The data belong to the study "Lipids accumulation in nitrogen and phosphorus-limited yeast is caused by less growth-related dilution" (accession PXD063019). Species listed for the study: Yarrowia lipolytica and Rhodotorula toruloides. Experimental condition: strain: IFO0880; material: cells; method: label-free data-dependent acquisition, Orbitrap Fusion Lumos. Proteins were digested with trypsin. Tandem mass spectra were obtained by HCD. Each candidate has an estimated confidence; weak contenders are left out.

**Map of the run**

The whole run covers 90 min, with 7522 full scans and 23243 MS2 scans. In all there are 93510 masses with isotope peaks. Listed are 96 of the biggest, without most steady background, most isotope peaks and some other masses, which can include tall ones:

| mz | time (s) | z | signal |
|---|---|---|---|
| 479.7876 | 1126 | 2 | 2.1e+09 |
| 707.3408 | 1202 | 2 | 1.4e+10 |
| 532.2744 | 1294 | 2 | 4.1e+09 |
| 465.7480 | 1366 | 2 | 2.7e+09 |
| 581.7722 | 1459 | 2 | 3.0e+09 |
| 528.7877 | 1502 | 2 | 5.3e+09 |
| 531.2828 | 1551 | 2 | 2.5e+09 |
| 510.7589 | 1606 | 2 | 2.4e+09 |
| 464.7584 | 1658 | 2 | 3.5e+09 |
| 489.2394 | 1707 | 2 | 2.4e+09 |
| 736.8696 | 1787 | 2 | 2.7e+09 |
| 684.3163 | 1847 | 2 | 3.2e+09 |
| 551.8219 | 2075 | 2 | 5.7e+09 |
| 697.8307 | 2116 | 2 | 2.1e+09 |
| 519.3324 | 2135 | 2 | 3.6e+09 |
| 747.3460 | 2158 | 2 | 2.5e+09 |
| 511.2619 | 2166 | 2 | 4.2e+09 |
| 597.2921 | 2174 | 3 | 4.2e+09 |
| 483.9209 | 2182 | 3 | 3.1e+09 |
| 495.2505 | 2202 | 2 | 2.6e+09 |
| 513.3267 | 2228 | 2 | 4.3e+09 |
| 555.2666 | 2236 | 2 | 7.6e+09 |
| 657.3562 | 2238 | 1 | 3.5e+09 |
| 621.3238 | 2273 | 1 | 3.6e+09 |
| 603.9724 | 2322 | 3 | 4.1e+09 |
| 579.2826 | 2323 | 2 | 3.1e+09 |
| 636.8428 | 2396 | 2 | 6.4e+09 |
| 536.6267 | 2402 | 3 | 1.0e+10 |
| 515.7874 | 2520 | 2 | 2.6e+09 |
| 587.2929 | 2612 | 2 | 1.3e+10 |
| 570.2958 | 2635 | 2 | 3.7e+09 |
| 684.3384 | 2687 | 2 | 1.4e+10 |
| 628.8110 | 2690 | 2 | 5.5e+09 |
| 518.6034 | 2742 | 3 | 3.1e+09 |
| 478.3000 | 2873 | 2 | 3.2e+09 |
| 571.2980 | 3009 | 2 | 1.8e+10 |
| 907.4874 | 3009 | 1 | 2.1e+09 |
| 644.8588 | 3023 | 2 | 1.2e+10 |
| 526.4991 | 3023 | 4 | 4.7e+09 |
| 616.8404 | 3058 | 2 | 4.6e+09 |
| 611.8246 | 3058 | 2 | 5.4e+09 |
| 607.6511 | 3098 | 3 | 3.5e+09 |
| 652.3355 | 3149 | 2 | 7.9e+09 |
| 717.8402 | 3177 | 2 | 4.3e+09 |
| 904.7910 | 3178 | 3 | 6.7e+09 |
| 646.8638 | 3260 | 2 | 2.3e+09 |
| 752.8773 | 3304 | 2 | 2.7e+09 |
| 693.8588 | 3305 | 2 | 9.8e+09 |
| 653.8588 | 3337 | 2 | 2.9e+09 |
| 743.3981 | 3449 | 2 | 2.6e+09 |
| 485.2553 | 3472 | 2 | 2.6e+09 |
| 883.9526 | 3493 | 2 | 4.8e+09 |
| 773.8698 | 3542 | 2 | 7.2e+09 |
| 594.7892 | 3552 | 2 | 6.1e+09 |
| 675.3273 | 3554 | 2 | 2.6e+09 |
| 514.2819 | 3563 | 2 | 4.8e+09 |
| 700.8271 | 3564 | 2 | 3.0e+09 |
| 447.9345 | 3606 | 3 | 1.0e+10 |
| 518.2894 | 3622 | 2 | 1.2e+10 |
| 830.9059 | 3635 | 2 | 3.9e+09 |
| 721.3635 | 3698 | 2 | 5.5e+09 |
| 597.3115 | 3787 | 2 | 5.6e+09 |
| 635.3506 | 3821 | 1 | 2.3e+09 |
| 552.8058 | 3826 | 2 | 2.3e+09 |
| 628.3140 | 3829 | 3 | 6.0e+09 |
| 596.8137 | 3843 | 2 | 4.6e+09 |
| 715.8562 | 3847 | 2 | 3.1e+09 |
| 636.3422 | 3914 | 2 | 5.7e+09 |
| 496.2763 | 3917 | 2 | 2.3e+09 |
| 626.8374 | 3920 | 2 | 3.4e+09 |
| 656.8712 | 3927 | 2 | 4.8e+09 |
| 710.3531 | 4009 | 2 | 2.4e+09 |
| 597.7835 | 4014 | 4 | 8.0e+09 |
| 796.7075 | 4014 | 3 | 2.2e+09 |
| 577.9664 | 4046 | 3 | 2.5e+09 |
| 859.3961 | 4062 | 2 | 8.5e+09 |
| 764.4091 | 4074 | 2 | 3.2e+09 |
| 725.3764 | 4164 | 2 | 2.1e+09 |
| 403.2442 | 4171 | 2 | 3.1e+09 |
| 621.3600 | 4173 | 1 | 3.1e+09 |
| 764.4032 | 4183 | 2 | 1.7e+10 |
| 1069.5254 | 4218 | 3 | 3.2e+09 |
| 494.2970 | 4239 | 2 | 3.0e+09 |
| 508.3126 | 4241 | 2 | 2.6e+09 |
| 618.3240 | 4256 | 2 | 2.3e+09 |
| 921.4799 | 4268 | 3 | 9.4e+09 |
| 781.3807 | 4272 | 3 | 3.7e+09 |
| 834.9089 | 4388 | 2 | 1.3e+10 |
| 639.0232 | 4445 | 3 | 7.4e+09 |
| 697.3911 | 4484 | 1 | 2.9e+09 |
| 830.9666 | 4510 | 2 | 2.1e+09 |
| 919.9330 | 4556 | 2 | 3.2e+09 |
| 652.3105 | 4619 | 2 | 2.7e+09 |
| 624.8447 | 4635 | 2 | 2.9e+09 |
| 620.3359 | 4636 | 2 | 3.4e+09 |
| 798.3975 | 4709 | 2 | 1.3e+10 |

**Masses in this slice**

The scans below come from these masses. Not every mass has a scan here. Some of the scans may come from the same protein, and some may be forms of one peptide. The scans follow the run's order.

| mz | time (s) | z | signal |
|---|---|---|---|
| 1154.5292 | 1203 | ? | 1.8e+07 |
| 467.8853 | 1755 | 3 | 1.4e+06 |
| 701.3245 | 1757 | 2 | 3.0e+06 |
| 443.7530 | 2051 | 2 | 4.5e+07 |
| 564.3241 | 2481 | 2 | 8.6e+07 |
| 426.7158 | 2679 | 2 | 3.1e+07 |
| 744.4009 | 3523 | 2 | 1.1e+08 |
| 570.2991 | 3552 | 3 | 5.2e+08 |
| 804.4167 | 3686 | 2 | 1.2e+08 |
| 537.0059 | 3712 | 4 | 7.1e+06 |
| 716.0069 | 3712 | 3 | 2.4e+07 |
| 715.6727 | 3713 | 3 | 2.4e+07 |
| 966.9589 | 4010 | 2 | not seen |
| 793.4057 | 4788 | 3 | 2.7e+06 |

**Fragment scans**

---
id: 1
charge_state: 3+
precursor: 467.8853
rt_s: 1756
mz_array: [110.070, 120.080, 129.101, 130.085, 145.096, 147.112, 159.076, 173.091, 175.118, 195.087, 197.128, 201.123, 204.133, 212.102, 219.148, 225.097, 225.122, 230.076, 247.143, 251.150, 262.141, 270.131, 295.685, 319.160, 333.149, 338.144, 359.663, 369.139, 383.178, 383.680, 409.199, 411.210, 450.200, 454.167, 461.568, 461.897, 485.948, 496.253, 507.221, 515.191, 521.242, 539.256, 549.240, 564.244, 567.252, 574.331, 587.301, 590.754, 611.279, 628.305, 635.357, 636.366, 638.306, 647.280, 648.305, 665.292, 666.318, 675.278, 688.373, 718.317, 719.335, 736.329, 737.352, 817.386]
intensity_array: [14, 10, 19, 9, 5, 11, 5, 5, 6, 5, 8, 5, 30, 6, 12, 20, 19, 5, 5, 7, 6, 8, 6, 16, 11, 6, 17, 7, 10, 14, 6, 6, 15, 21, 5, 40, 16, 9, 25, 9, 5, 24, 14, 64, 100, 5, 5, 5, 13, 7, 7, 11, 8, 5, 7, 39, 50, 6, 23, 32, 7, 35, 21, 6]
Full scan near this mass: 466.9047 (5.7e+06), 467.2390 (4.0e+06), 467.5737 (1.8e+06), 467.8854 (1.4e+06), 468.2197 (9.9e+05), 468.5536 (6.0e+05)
Assignment: SHDGGLVATGGMDGK
Posterior probability: 99%
Protein: RHTO0S01e03708g1_1 (RHTO0S_01e03708g, A0A061ALL8)
Ions assigned: {"H immonium": 110.070, "y1-H2O": 129.101, "y1-NH3": 130.085, "internal AT-CO": 145.096, "y1": 147.112, "internal TG": 159.076, "internal AT": 173.091, "y2": 204.133, "b2": 225.097, "internal DGG": 230.076, "y3": 319.160, "y7(2+)": 333.149, "y8-H2O(2+)": 359.663, "y9-H2O(2+)": 409.199, "y4": 450.200, "b5": 454.167, "y5": 507.221, "a6": 539.256, "b6-H2O": 549.240, "y6": 564.244, "b6": 567.252, "b13-H2O(2+)": 590.754, "y7-H2O": 647.280, "b7-H2O": 648.305, "y7": 665.292, "b7": 666.318, "y8-H2O": 718.317, "b8-H2O": 719.335, "y8": 736.329, "b8": 737.352, "y9-H2O": 817.386}

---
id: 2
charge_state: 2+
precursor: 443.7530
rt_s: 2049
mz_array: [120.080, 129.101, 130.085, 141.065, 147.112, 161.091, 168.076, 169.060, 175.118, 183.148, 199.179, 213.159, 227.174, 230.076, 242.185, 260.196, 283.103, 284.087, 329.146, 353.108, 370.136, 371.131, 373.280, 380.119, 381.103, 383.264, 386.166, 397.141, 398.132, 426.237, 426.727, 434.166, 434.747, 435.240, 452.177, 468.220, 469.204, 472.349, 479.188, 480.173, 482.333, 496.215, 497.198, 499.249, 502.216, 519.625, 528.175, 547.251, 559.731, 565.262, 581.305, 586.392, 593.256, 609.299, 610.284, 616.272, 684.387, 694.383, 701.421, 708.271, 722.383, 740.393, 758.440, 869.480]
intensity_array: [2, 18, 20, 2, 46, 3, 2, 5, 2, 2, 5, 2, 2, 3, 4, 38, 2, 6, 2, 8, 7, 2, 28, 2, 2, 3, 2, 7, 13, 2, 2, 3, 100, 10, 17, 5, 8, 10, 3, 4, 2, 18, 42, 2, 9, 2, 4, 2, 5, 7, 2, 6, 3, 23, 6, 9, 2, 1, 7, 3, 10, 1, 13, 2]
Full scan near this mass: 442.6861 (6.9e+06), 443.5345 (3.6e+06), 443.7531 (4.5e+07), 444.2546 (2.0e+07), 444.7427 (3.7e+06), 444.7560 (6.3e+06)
Assignment: QGDNVLLK
Posterior probability: 99%
Protein: tRNA (adenine(58)-N(1))-methyltransferase non-catalytic subunit TRM6 (FGENESH: predicted gene_1.501, A0A0K3C818)
Ions assigned: {"y1-H2O": 129.101, "y1-NH3": 130.085, "y1": 147.112, "b2-H2O": 168.076, "b2-NH3": 169.060, "internal LL-CO": 199.179, "internal VL": 213.159, "internal LL": 227.174, "internal DN": 230.076, "y2-H2O": 242.185, "y2": 260.196, "b3-H2O": 283.103, "b3-NH3": 284.087, "internal DNV": 329.146, "y3": 373.280, "internal GDNV": 386.166, "b4-NH3": 398.132, "parent-H2O(2+)": 434.747, "parent-NH3(2+)": 435.240, "y4": 472.349, "b5-H2O": 496.215, "b5-NH3": 497.198, "y5": 586.392, "b6-H2O": 609.299, "b6-NH3": 610.284, "y6-NH3": 684.387, "y6": 701.421, "b7-H2O": 722.383, "b7": 740.393, "y7": 758.440}

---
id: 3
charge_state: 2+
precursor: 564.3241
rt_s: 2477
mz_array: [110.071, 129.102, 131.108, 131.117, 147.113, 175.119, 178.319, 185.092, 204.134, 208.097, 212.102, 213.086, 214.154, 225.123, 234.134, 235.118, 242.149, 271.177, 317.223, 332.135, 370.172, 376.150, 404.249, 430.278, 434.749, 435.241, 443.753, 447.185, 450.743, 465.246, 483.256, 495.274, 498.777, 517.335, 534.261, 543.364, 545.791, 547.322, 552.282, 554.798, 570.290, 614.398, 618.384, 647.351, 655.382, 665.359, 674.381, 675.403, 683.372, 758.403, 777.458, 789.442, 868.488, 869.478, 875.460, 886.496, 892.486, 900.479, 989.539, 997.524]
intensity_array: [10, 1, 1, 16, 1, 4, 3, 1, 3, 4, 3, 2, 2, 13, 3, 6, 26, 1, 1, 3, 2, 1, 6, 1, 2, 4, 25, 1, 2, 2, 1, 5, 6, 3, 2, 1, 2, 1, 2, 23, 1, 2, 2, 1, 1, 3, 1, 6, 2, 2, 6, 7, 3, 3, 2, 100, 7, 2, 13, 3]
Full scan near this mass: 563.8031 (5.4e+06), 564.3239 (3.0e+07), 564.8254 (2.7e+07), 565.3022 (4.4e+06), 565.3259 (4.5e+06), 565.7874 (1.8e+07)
Assignment: IQPNGTISLGK
Posterior probability: 99%
Protein: tRNA (adenine(58)-N(1))-methyltransferase non-catalytic subunit TRM6 (FGENESH: predicted gene_1.501, A0A0K3C818)
Ions assigned: {"y1-H2O": 129.102, "y1": 147.113, "y2": 204.134, "internal PN": 212.102, "a2": 214.154, "b2-NH3": 225.123, "b2": 242.149, "y3": 317.223, "internal PNGT": 370.172, "y4": 404.249, "y9-H2O(2+)": 434.749, "y9(2+)": 443.753, "internal PNGTI": 483.256, "y10-H2O(2+)": 498.777, "y5": 517.335, "internal PNGTIS": 570.290, "y6": 618.384, "y7": 675.403, "y8": 789.442, "y9-H2O": 868.488, "y9-NH3": 869.478, "y9": 886.496, "y10-NH3": 997.524}

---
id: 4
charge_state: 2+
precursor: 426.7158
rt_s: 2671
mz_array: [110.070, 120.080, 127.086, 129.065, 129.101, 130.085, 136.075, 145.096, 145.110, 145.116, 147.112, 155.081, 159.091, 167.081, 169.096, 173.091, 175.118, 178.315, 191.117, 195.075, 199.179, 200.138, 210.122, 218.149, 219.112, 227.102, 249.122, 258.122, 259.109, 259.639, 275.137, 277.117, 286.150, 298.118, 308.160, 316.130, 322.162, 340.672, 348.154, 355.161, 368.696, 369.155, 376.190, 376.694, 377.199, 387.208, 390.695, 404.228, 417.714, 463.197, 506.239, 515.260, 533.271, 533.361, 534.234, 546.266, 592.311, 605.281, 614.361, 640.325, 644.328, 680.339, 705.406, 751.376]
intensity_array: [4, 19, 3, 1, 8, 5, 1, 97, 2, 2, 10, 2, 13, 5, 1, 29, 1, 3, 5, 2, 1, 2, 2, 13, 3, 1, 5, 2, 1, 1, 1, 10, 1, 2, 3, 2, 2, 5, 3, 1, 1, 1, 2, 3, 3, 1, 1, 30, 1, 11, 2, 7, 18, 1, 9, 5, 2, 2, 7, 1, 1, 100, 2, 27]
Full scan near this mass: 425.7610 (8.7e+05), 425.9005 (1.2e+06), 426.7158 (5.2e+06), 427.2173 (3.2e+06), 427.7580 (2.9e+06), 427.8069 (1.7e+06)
Assignment: TAFEWAK
Posterior probability: 99%
Protein: Putative cytoplasm protein (FGENESH: predicted gene_5.238, A0A0K3CE33)
Ions assigned: {"F immonium": 120.080, "y1-H2O": 129.101, "y1-NH3": 130.085, "a2": 145.096, "y1": 147.112, "b2-H2O": 155.081, "W immonium": 159.091, "b2": 173.091, "internal AF-CO": 191.117, "y2-H2O": 200.138, "y2": 218.149, "internal AF": 219.112, "internal FE-CO": 249.122, "internal WA": 258.122, "internal FE-H2O": 259.109, "internal FE": 277.117, "internal EW-H2O": 298.118, "internal EW": 316.130, "y5(2+)": 340.672, "internal AFE": 348.154, "y6(2+)": 376.190, "y3": 404.228, "parent-H2O(2+)": 417.714, "internal FEW": 463.197, "y4-H2O": 515.260, "y4": 533.271, "internal AFEW": 534.234, "y5": 680.339, "y6": 751.376}

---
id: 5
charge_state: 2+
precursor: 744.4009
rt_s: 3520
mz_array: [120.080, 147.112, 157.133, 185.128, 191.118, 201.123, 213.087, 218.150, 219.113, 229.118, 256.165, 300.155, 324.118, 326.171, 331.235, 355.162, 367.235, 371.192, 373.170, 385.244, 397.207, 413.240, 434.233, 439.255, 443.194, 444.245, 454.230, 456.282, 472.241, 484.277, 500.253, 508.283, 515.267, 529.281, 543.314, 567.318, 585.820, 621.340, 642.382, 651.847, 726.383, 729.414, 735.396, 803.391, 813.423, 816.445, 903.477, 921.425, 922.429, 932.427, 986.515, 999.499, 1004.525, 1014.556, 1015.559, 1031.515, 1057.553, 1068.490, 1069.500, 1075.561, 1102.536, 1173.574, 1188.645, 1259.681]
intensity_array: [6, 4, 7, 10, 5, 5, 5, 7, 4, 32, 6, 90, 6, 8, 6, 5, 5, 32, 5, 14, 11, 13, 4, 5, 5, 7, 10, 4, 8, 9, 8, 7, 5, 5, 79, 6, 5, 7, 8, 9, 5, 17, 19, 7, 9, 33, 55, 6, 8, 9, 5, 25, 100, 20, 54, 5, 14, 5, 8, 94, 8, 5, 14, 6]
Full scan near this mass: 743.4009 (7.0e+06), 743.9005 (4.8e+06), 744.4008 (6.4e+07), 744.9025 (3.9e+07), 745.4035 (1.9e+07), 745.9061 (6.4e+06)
Assignment: LDALATSSSVPDLAK
Posterior probability: 99%
Protein: Xylanolytic transcriptional activator regulatory domain-containing protein (AAT19DRAFT_15352, A0A2T0A708)
Ions assigned: {"y1": 147.112, "internal AL-CO": 157.133, "internal AL": 185.128, "a2": 201.123, "internal PD": 213.087, "y2": 218.150, "b2": 229.118, "internal ALA": 256.165, "b3": 300.155, "internal PDL": 326.171, "y3": 331.235, "internal DALA": 371.192, "a4": 385.244, "internal PDLA": 397.207, "b4": 413.240, "a5": 456.282, "b5": 484.277, "y11-H2O(2+)": 529.281, "y5": 543.314, "b6-H2O": 567.318, "y12-H2O(2+)": 585.820, "y13-H2O(2+)": 621.340, "y6": 642.382, "y7": 729.414, "parent-H2O(2+)": 735.396, "y8": 816.445, "y9": 903.477, "y10-H2O": 986.515, "y10": 1004.525, "y11-H2O": 1057.553, "y11": 1075.561, "y12": 1188.645, "y13": 1259.681}

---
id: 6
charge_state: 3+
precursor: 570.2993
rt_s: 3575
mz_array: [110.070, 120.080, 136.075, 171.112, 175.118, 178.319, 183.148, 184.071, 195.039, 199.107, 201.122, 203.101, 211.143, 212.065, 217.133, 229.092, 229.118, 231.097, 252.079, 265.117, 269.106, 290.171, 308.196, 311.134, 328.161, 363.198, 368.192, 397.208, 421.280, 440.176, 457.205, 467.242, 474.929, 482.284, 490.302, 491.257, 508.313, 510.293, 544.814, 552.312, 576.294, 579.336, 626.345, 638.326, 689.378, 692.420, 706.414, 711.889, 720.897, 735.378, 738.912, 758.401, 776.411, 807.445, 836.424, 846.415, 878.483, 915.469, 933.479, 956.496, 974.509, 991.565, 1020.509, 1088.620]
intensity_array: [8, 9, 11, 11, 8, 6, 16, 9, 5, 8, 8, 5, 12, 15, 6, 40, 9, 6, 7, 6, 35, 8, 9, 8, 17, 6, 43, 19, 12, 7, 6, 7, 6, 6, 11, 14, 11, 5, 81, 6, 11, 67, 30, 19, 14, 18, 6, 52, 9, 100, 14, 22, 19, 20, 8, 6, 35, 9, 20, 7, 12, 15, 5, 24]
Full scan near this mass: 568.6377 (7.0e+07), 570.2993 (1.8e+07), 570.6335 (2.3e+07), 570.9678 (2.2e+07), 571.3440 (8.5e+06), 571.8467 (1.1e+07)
Assignment: MHPPILSPTPFQTSR
Posterior probability: 99%
Protein: Putative GNAT family acetyltransferase (FGENESH: predicted gene_10.294, A0A0K3CQW1)
Ions assigned: {"H immonium": 110.070, "F immonium": 120.080, "internal PT-CO": 171.112, "y1": 175.118, "internal PI-CO": 183.148, "internal PT": 199.107, "internal LS": 201.122, "internal PI": 211.143, "b2": 269.106, "internal PPI": 308.196, "y3": 363.198, "y6(2+)": 368.192, "internal PPIL": 421.280, "y8(2+)": 467.242, "y4": 491.257, "internal PPILS": 508.313, "b5": 576.294, "y5": 638.326, "b6": 689.378, "y13-H2O(2+)": 711.889, "y13(2+)": 720.897, "y6": 735.378, "b7-H2O": 758.401, "b7": 776.411, "y7": 836.424, "y8-H2O": 915.469, "y8": 933.479, "b9-H2O": 956.496, "b9": 974.509, "y9": 1020.509}
Likely interfering peptide: NNVEYPLADIPHAVR, charge 3, m/z 569.96; its peaks: b2 229.092, b3 328.161, b4 457.205, y4 482.284, y5 579.336, y6 692.420, y7 807.445, y8 878.483, y9 991.565, y10 1088.620

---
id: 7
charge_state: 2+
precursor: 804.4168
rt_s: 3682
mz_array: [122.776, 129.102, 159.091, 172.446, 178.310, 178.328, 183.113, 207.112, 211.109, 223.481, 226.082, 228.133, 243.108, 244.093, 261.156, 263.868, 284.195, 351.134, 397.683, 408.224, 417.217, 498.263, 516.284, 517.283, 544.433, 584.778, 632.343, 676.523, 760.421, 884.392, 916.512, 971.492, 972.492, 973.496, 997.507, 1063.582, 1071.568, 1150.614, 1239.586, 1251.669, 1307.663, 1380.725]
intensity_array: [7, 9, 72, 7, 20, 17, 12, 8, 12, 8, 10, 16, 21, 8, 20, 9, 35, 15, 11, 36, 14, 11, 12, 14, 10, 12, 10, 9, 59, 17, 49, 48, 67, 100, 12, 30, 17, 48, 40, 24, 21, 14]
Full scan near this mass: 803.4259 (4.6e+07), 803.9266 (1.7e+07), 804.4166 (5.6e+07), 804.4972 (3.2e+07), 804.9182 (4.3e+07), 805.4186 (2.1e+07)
Assignment: LNETSFGVGSEVAGLK
Posterior probability: 90%
Protein: RHTO0S17e00782g1_1 (RHTO0S_17e00782g, A0A061BED6)
Ions assigned: {"y1-H2O": 129.102, "b2-NH3": 211.109, "b2": 228.133, "y8": 760.421, "y10": 916.512, "y11": 1063.582, "y12": 1150.614, "y13": 1251.669}

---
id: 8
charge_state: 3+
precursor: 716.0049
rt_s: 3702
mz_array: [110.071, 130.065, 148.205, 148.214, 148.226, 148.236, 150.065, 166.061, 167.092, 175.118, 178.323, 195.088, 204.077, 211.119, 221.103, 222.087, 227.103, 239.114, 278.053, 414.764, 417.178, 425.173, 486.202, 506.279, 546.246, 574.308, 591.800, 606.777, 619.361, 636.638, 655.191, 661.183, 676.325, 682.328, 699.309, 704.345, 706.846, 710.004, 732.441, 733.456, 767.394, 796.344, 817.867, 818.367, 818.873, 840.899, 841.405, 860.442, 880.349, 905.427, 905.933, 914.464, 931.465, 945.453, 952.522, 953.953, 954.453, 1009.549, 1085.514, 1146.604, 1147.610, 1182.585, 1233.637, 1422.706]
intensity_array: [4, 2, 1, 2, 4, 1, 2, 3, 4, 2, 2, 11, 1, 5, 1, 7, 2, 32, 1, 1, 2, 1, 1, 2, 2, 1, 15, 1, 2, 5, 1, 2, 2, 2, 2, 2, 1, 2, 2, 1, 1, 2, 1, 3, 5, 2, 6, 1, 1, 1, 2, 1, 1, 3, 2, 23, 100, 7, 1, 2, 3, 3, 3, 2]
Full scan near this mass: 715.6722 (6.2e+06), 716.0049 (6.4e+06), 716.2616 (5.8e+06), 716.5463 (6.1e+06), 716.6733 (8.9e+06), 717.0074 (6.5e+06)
Assignment: THPEMQGMSHGGYILSMIR as its M+1 isotope
Posterior probability: 99%
Protein: tRNA (adenine(58)-N(1))-methyltransferase non-catalytic subunit TRM6 (FGENESH: predicted gene_1.501, A0A0K3C818)
Ions assigned: {"H immonium": 110.071, "y1": 175.118, "a2": 211.119, "b2-H2O": 221.103, "b2": 239.114, "internal PEMQ": 486.202, "y4": 506.279, "y5": 619.361, "parent-NH3(3+)": 710.004, "y6": 732.441, "y15(2+)": 840.899, "y15(2+)+i": 841.405, "y16(2+)": 905.427, "y16(2+)+i": 905.933, "y8": 952.522, "y17(2+)": 953.953, "y17(2+)+i": 954.453, "y9": 1009.549, "y10": 1146.604, "y10+i": 1147.610, "y11": 1233.637}

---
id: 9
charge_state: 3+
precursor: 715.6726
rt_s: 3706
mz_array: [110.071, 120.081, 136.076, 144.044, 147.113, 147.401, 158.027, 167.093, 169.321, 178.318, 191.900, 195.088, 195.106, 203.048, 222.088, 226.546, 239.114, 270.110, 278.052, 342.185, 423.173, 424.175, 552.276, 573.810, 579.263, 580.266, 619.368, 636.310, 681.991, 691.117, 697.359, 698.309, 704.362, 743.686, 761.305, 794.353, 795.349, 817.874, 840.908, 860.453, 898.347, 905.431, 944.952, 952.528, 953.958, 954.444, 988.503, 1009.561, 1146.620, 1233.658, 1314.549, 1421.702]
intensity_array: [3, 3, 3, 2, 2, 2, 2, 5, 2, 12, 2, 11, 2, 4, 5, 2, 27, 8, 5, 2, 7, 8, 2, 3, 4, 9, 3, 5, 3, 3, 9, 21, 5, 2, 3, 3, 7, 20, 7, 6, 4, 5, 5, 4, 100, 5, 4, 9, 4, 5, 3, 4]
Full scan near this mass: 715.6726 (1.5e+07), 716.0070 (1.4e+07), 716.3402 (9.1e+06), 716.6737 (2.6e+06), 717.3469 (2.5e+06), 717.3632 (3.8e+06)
Assignment: THPEMQGMSHGGYILSMIR
Posterior probability: 99%
Protein: tRNA (adenine(58)-N(1))-methyltransferase non-catalytic subunit TRM6 (FGENESH: predicted gene_1.501, A0A0K3C818)
Ions assigned: {"H immonium": 110.071, "Y immonium": 136.076, "internal HG-CO": 167.093, "internal HG": 195.088, "b2": 239.114, "y10(2+)": 573.810, "y5": 619.368, "y17(3+)": 636.310, "y18(3+)": 681.991, "y15(2+)": 840.908, "y16(2+)": 905.431, "y17-H2O(2+)": 944.952, "y8": 952.528, "y17(2+)": 953.958, "y9": 1009.561, "y10": 1146.620, "y11": 1233.658, "y13": 1421.702}

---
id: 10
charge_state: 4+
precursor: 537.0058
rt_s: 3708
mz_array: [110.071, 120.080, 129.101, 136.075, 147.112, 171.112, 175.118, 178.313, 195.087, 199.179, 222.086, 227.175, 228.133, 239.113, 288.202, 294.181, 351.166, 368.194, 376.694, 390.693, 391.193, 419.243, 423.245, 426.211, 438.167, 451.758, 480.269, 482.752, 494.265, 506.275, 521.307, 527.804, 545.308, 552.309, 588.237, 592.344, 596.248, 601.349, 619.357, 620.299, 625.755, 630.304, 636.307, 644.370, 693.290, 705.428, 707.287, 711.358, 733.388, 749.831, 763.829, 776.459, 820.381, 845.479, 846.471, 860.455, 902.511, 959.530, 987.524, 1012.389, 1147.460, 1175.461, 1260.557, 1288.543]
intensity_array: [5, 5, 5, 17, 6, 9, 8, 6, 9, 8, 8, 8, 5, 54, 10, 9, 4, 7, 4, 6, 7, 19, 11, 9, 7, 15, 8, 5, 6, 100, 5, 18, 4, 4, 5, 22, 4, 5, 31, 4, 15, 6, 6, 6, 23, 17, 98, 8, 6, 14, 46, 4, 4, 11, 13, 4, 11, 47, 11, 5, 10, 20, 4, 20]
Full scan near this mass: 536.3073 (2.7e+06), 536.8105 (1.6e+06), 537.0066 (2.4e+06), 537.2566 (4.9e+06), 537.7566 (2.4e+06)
The same neutral mass as scan 9, in a different charge state and at about the same time. Shared peaks include scan 9's b2, y5 and y17(3+).
Assignment: THPEMQGMSHGGYILSMIR
Posterior probability: 99%
Protein: tRNA (adenine(58)-N(1))-methyltransferase non-catalytic subunit TRM6 (FGENESH: predicted gene_1.501, A0A0K3C818)
Ions assigned: {"H immonium": 110.071, "Y immonium": 136.075, "y1": 175.118, "internal HG": 195.087, "internal IL-CO": 199.179, "internal IL": 227.175, "b2": 239.113, "y2": 288.202, "y3": 419.243, "y4": 506.275, "b11-H2O(2+)": 588.237, "b5": 596.248, "y5-H2O": 601.349, "y5": 619.357, "b12(2+)": 625.755, "y17(3+)": 636.307, "b13(2+)": 707.287, "y13(2+)": 711.358, "b14(2+)": 763.829, "b15(2+)": 820.381, "b11-H2O": 1175.461}

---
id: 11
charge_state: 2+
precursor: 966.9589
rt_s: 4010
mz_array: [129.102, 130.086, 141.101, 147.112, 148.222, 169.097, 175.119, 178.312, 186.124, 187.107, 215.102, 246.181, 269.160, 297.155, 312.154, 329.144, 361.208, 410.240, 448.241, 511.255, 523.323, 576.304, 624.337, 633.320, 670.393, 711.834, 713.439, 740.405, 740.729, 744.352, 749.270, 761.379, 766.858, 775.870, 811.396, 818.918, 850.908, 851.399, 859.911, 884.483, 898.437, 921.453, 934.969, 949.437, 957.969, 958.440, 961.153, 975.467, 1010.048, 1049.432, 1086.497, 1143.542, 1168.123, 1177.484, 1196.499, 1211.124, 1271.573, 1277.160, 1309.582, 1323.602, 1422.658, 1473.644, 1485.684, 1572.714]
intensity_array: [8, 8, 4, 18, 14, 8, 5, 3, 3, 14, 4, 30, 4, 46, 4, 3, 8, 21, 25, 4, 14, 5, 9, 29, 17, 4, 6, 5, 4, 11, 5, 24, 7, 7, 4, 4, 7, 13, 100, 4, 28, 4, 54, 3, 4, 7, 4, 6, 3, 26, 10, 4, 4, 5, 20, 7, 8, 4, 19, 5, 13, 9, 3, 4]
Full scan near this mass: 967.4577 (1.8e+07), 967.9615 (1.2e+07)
Assignment: DVPAQLLFC[Trioxidation]HQGQSDVK
Posterior probability: 90%
Protein: Glutamate-rich WD repeat-containing protein 1 (FGENESH: predicted gene_5.349, A0A0K3CDG0)
Ions assigned: {"y1-H2O": 129.102, "y1-NH3": 130.086, "internal PA-CO": 141.101, "y1": 147.112, "internal PA": 169.097, "a2": 187.107, "b2": 215.102, "y2": 246.181, "internal PAQ": 297.155, "b3": 312.154, "y3": 361.208, "internal PAQL": 410.240, "y4": 448.241, "b5": 511.255, "internal PAQLL": 523.323, "y5": 576.304, "b6": 624.337, "y6": 633.320, "internal PAQLLF": 670.393, "y12(2+)": 711.834, "y7-NH3": 744.352, "y7": 761.379, "y13-H2O(2+)": 766.858, "y13(2+)": 775.870, "y14(2+)": 811.396, "y15-H2O(2+)": 850.908, "y15-NH3(2+)": 851.399, "y15(2+)": 859.911, "b8": 884.483, "y8": 898.437, "parent-NH3(2+)": 958.440, "y9": 1049.432, "y10": 1196.499, "y11": 1309.582, "y12": 1422.658, "b13": 1485.684, "b14": 1572.714}

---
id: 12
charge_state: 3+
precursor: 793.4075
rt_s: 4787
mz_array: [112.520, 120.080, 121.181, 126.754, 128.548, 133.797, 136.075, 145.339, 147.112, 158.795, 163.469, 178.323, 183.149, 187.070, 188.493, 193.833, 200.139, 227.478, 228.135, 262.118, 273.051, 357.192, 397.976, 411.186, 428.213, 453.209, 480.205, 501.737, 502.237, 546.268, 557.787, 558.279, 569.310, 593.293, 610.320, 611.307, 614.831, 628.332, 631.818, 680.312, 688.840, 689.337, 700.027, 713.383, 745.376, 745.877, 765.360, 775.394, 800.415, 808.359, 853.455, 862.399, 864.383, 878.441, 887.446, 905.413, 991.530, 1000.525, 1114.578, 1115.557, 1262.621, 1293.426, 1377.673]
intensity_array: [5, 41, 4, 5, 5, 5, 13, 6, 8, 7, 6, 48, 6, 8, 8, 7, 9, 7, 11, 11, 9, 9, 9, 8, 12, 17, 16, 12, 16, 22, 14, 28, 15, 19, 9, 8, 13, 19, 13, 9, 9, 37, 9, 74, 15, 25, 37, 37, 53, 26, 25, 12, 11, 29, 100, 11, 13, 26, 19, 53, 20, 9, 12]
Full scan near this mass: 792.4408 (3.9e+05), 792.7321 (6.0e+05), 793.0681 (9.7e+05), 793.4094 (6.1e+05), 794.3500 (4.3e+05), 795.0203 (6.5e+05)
Assignment: FDPREYPPLFNLSSPPDSVAK as its M+2 isotope
Posterior probability: 90%
Protein: Wax synthase domain-containing protein (FGENESH: predicted gene_12.238, A0A0K3CNE8)
Ions assigned: {"F immonium": 120.080, "Y immonium": 136.075, "y1": 147.112, "y2-H2O": 200.139, "internal NL": 228.135, "internal FN": 262.118, "y7(2+)": 357.192, "b7(2+)": 453.209, "b8(2+)": 501.737, "b8(2+)+i": 502.237, "internal PREY": 546.268, "y11(2+)": 557.787, "b9(2+)": 558.279, "internal PPLFN": 569.310, "b10(2+)": 631.818, "b11-NH3(2+)": 680.312, "b11(2+)": 688.840, "b11(2+)+i": 689.337, "y7": 713.383, "b12(2+)": 745.376, "b12(2+)+i": 745.877, "y8": 800.415, "b6": 808.359, "y9": 887.446, "b7": 905.413, "y10": 1000.525, "y11": 1114.578, "b9": 1115.557, "b10": 1262.621}

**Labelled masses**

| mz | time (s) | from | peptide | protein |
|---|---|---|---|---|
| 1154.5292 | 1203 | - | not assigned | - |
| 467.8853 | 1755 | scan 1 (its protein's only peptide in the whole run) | SHDGGLVATGGMDGK | RHTO0S01e03708g1_1 (A0A061ALL8) (rests on one peptide) |
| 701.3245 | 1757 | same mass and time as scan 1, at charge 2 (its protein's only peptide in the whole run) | SHDGGLVATGGMDGK | RHTO0S01e03708g1_1 (A0A061ALL8) (rests on one peptide) |
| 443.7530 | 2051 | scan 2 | QGDNVLLK | tRNA (adenine(58)-N(1))-methyltransferase non-catalytic subunit TRM6 (A0A0K3C818) |
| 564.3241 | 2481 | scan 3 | IQPNGTISLGK | tRNA (adenine(58)-N(1))-methyltransferase non-catalytic subunit TRM6 (A0A0K3C818) |
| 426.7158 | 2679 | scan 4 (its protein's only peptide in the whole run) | TAFEWAK | Putative cytoplasm protein (A0A0K3CE33) (rests on one peptide) |
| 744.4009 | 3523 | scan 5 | LDALATSSSVPDLAK | Xylanolytic transcriptional activator regulatory domain-containing protein (A0A2T0A708) |
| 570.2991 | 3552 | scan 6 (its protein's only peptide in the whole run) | MHPPILSPTPFQTSR | Putative GNAT family acetyltransferase (A0A0K3CQW1) (rests on one peptide) |
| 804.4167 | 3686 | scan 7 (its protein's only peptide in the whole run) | LNETSFGVGSEVAGLK | RHTO0S17e00782g1_1 (A0A061BED6) (rests on one peptide) |
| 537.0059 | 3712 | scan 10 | THPEMQGMSHGGYILSMIR | tRNA (adenine(58)-N(1))-methyltransferase non-catalytic subunit TRM6 (A0A0K3C818) |
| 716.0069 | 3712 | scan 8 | THPEMQGMSHGGYILSMIR as its M+1 isotope | tRNA (adenine(58)-N(1))-methyltransferase non-catalytic subunit TRM6 (A0A0K3C818) |
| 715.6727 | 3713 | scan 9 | THPEMQGMSHGGYILSMIR | tRNA (adenine(58)-N(1))-methyltransferase non-catalytic subunit TRM6 (A0A0K3C818) |
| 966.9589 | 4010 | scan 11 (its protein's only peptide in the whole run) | DVPAQLLFC[Trioxidation]HQGQSDVK | Glutamate-rich WD repeat-containing protein 1 (A0A0K3CDG0) (rests on one peptide) |
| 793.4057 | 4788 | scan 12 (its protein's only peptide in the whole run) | FDPREYPPLFNLSSPPDSVAK as its M+2 isotope | Wax synthase domain-containing protein (A0A0K3CNE8) (rests on one peptide) |

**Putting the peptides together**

- Scans 2, 3, 8, 9 and 10: 3 peptides of tRNA (adenine(58)-N(1))-methyltransferase non-catalytic subunit TRM6 (FGENESH: predicted gene_1.501, A0A0K3C818). These scans cover residues 47-54, 65-75 and 426-444 of its 537 residues.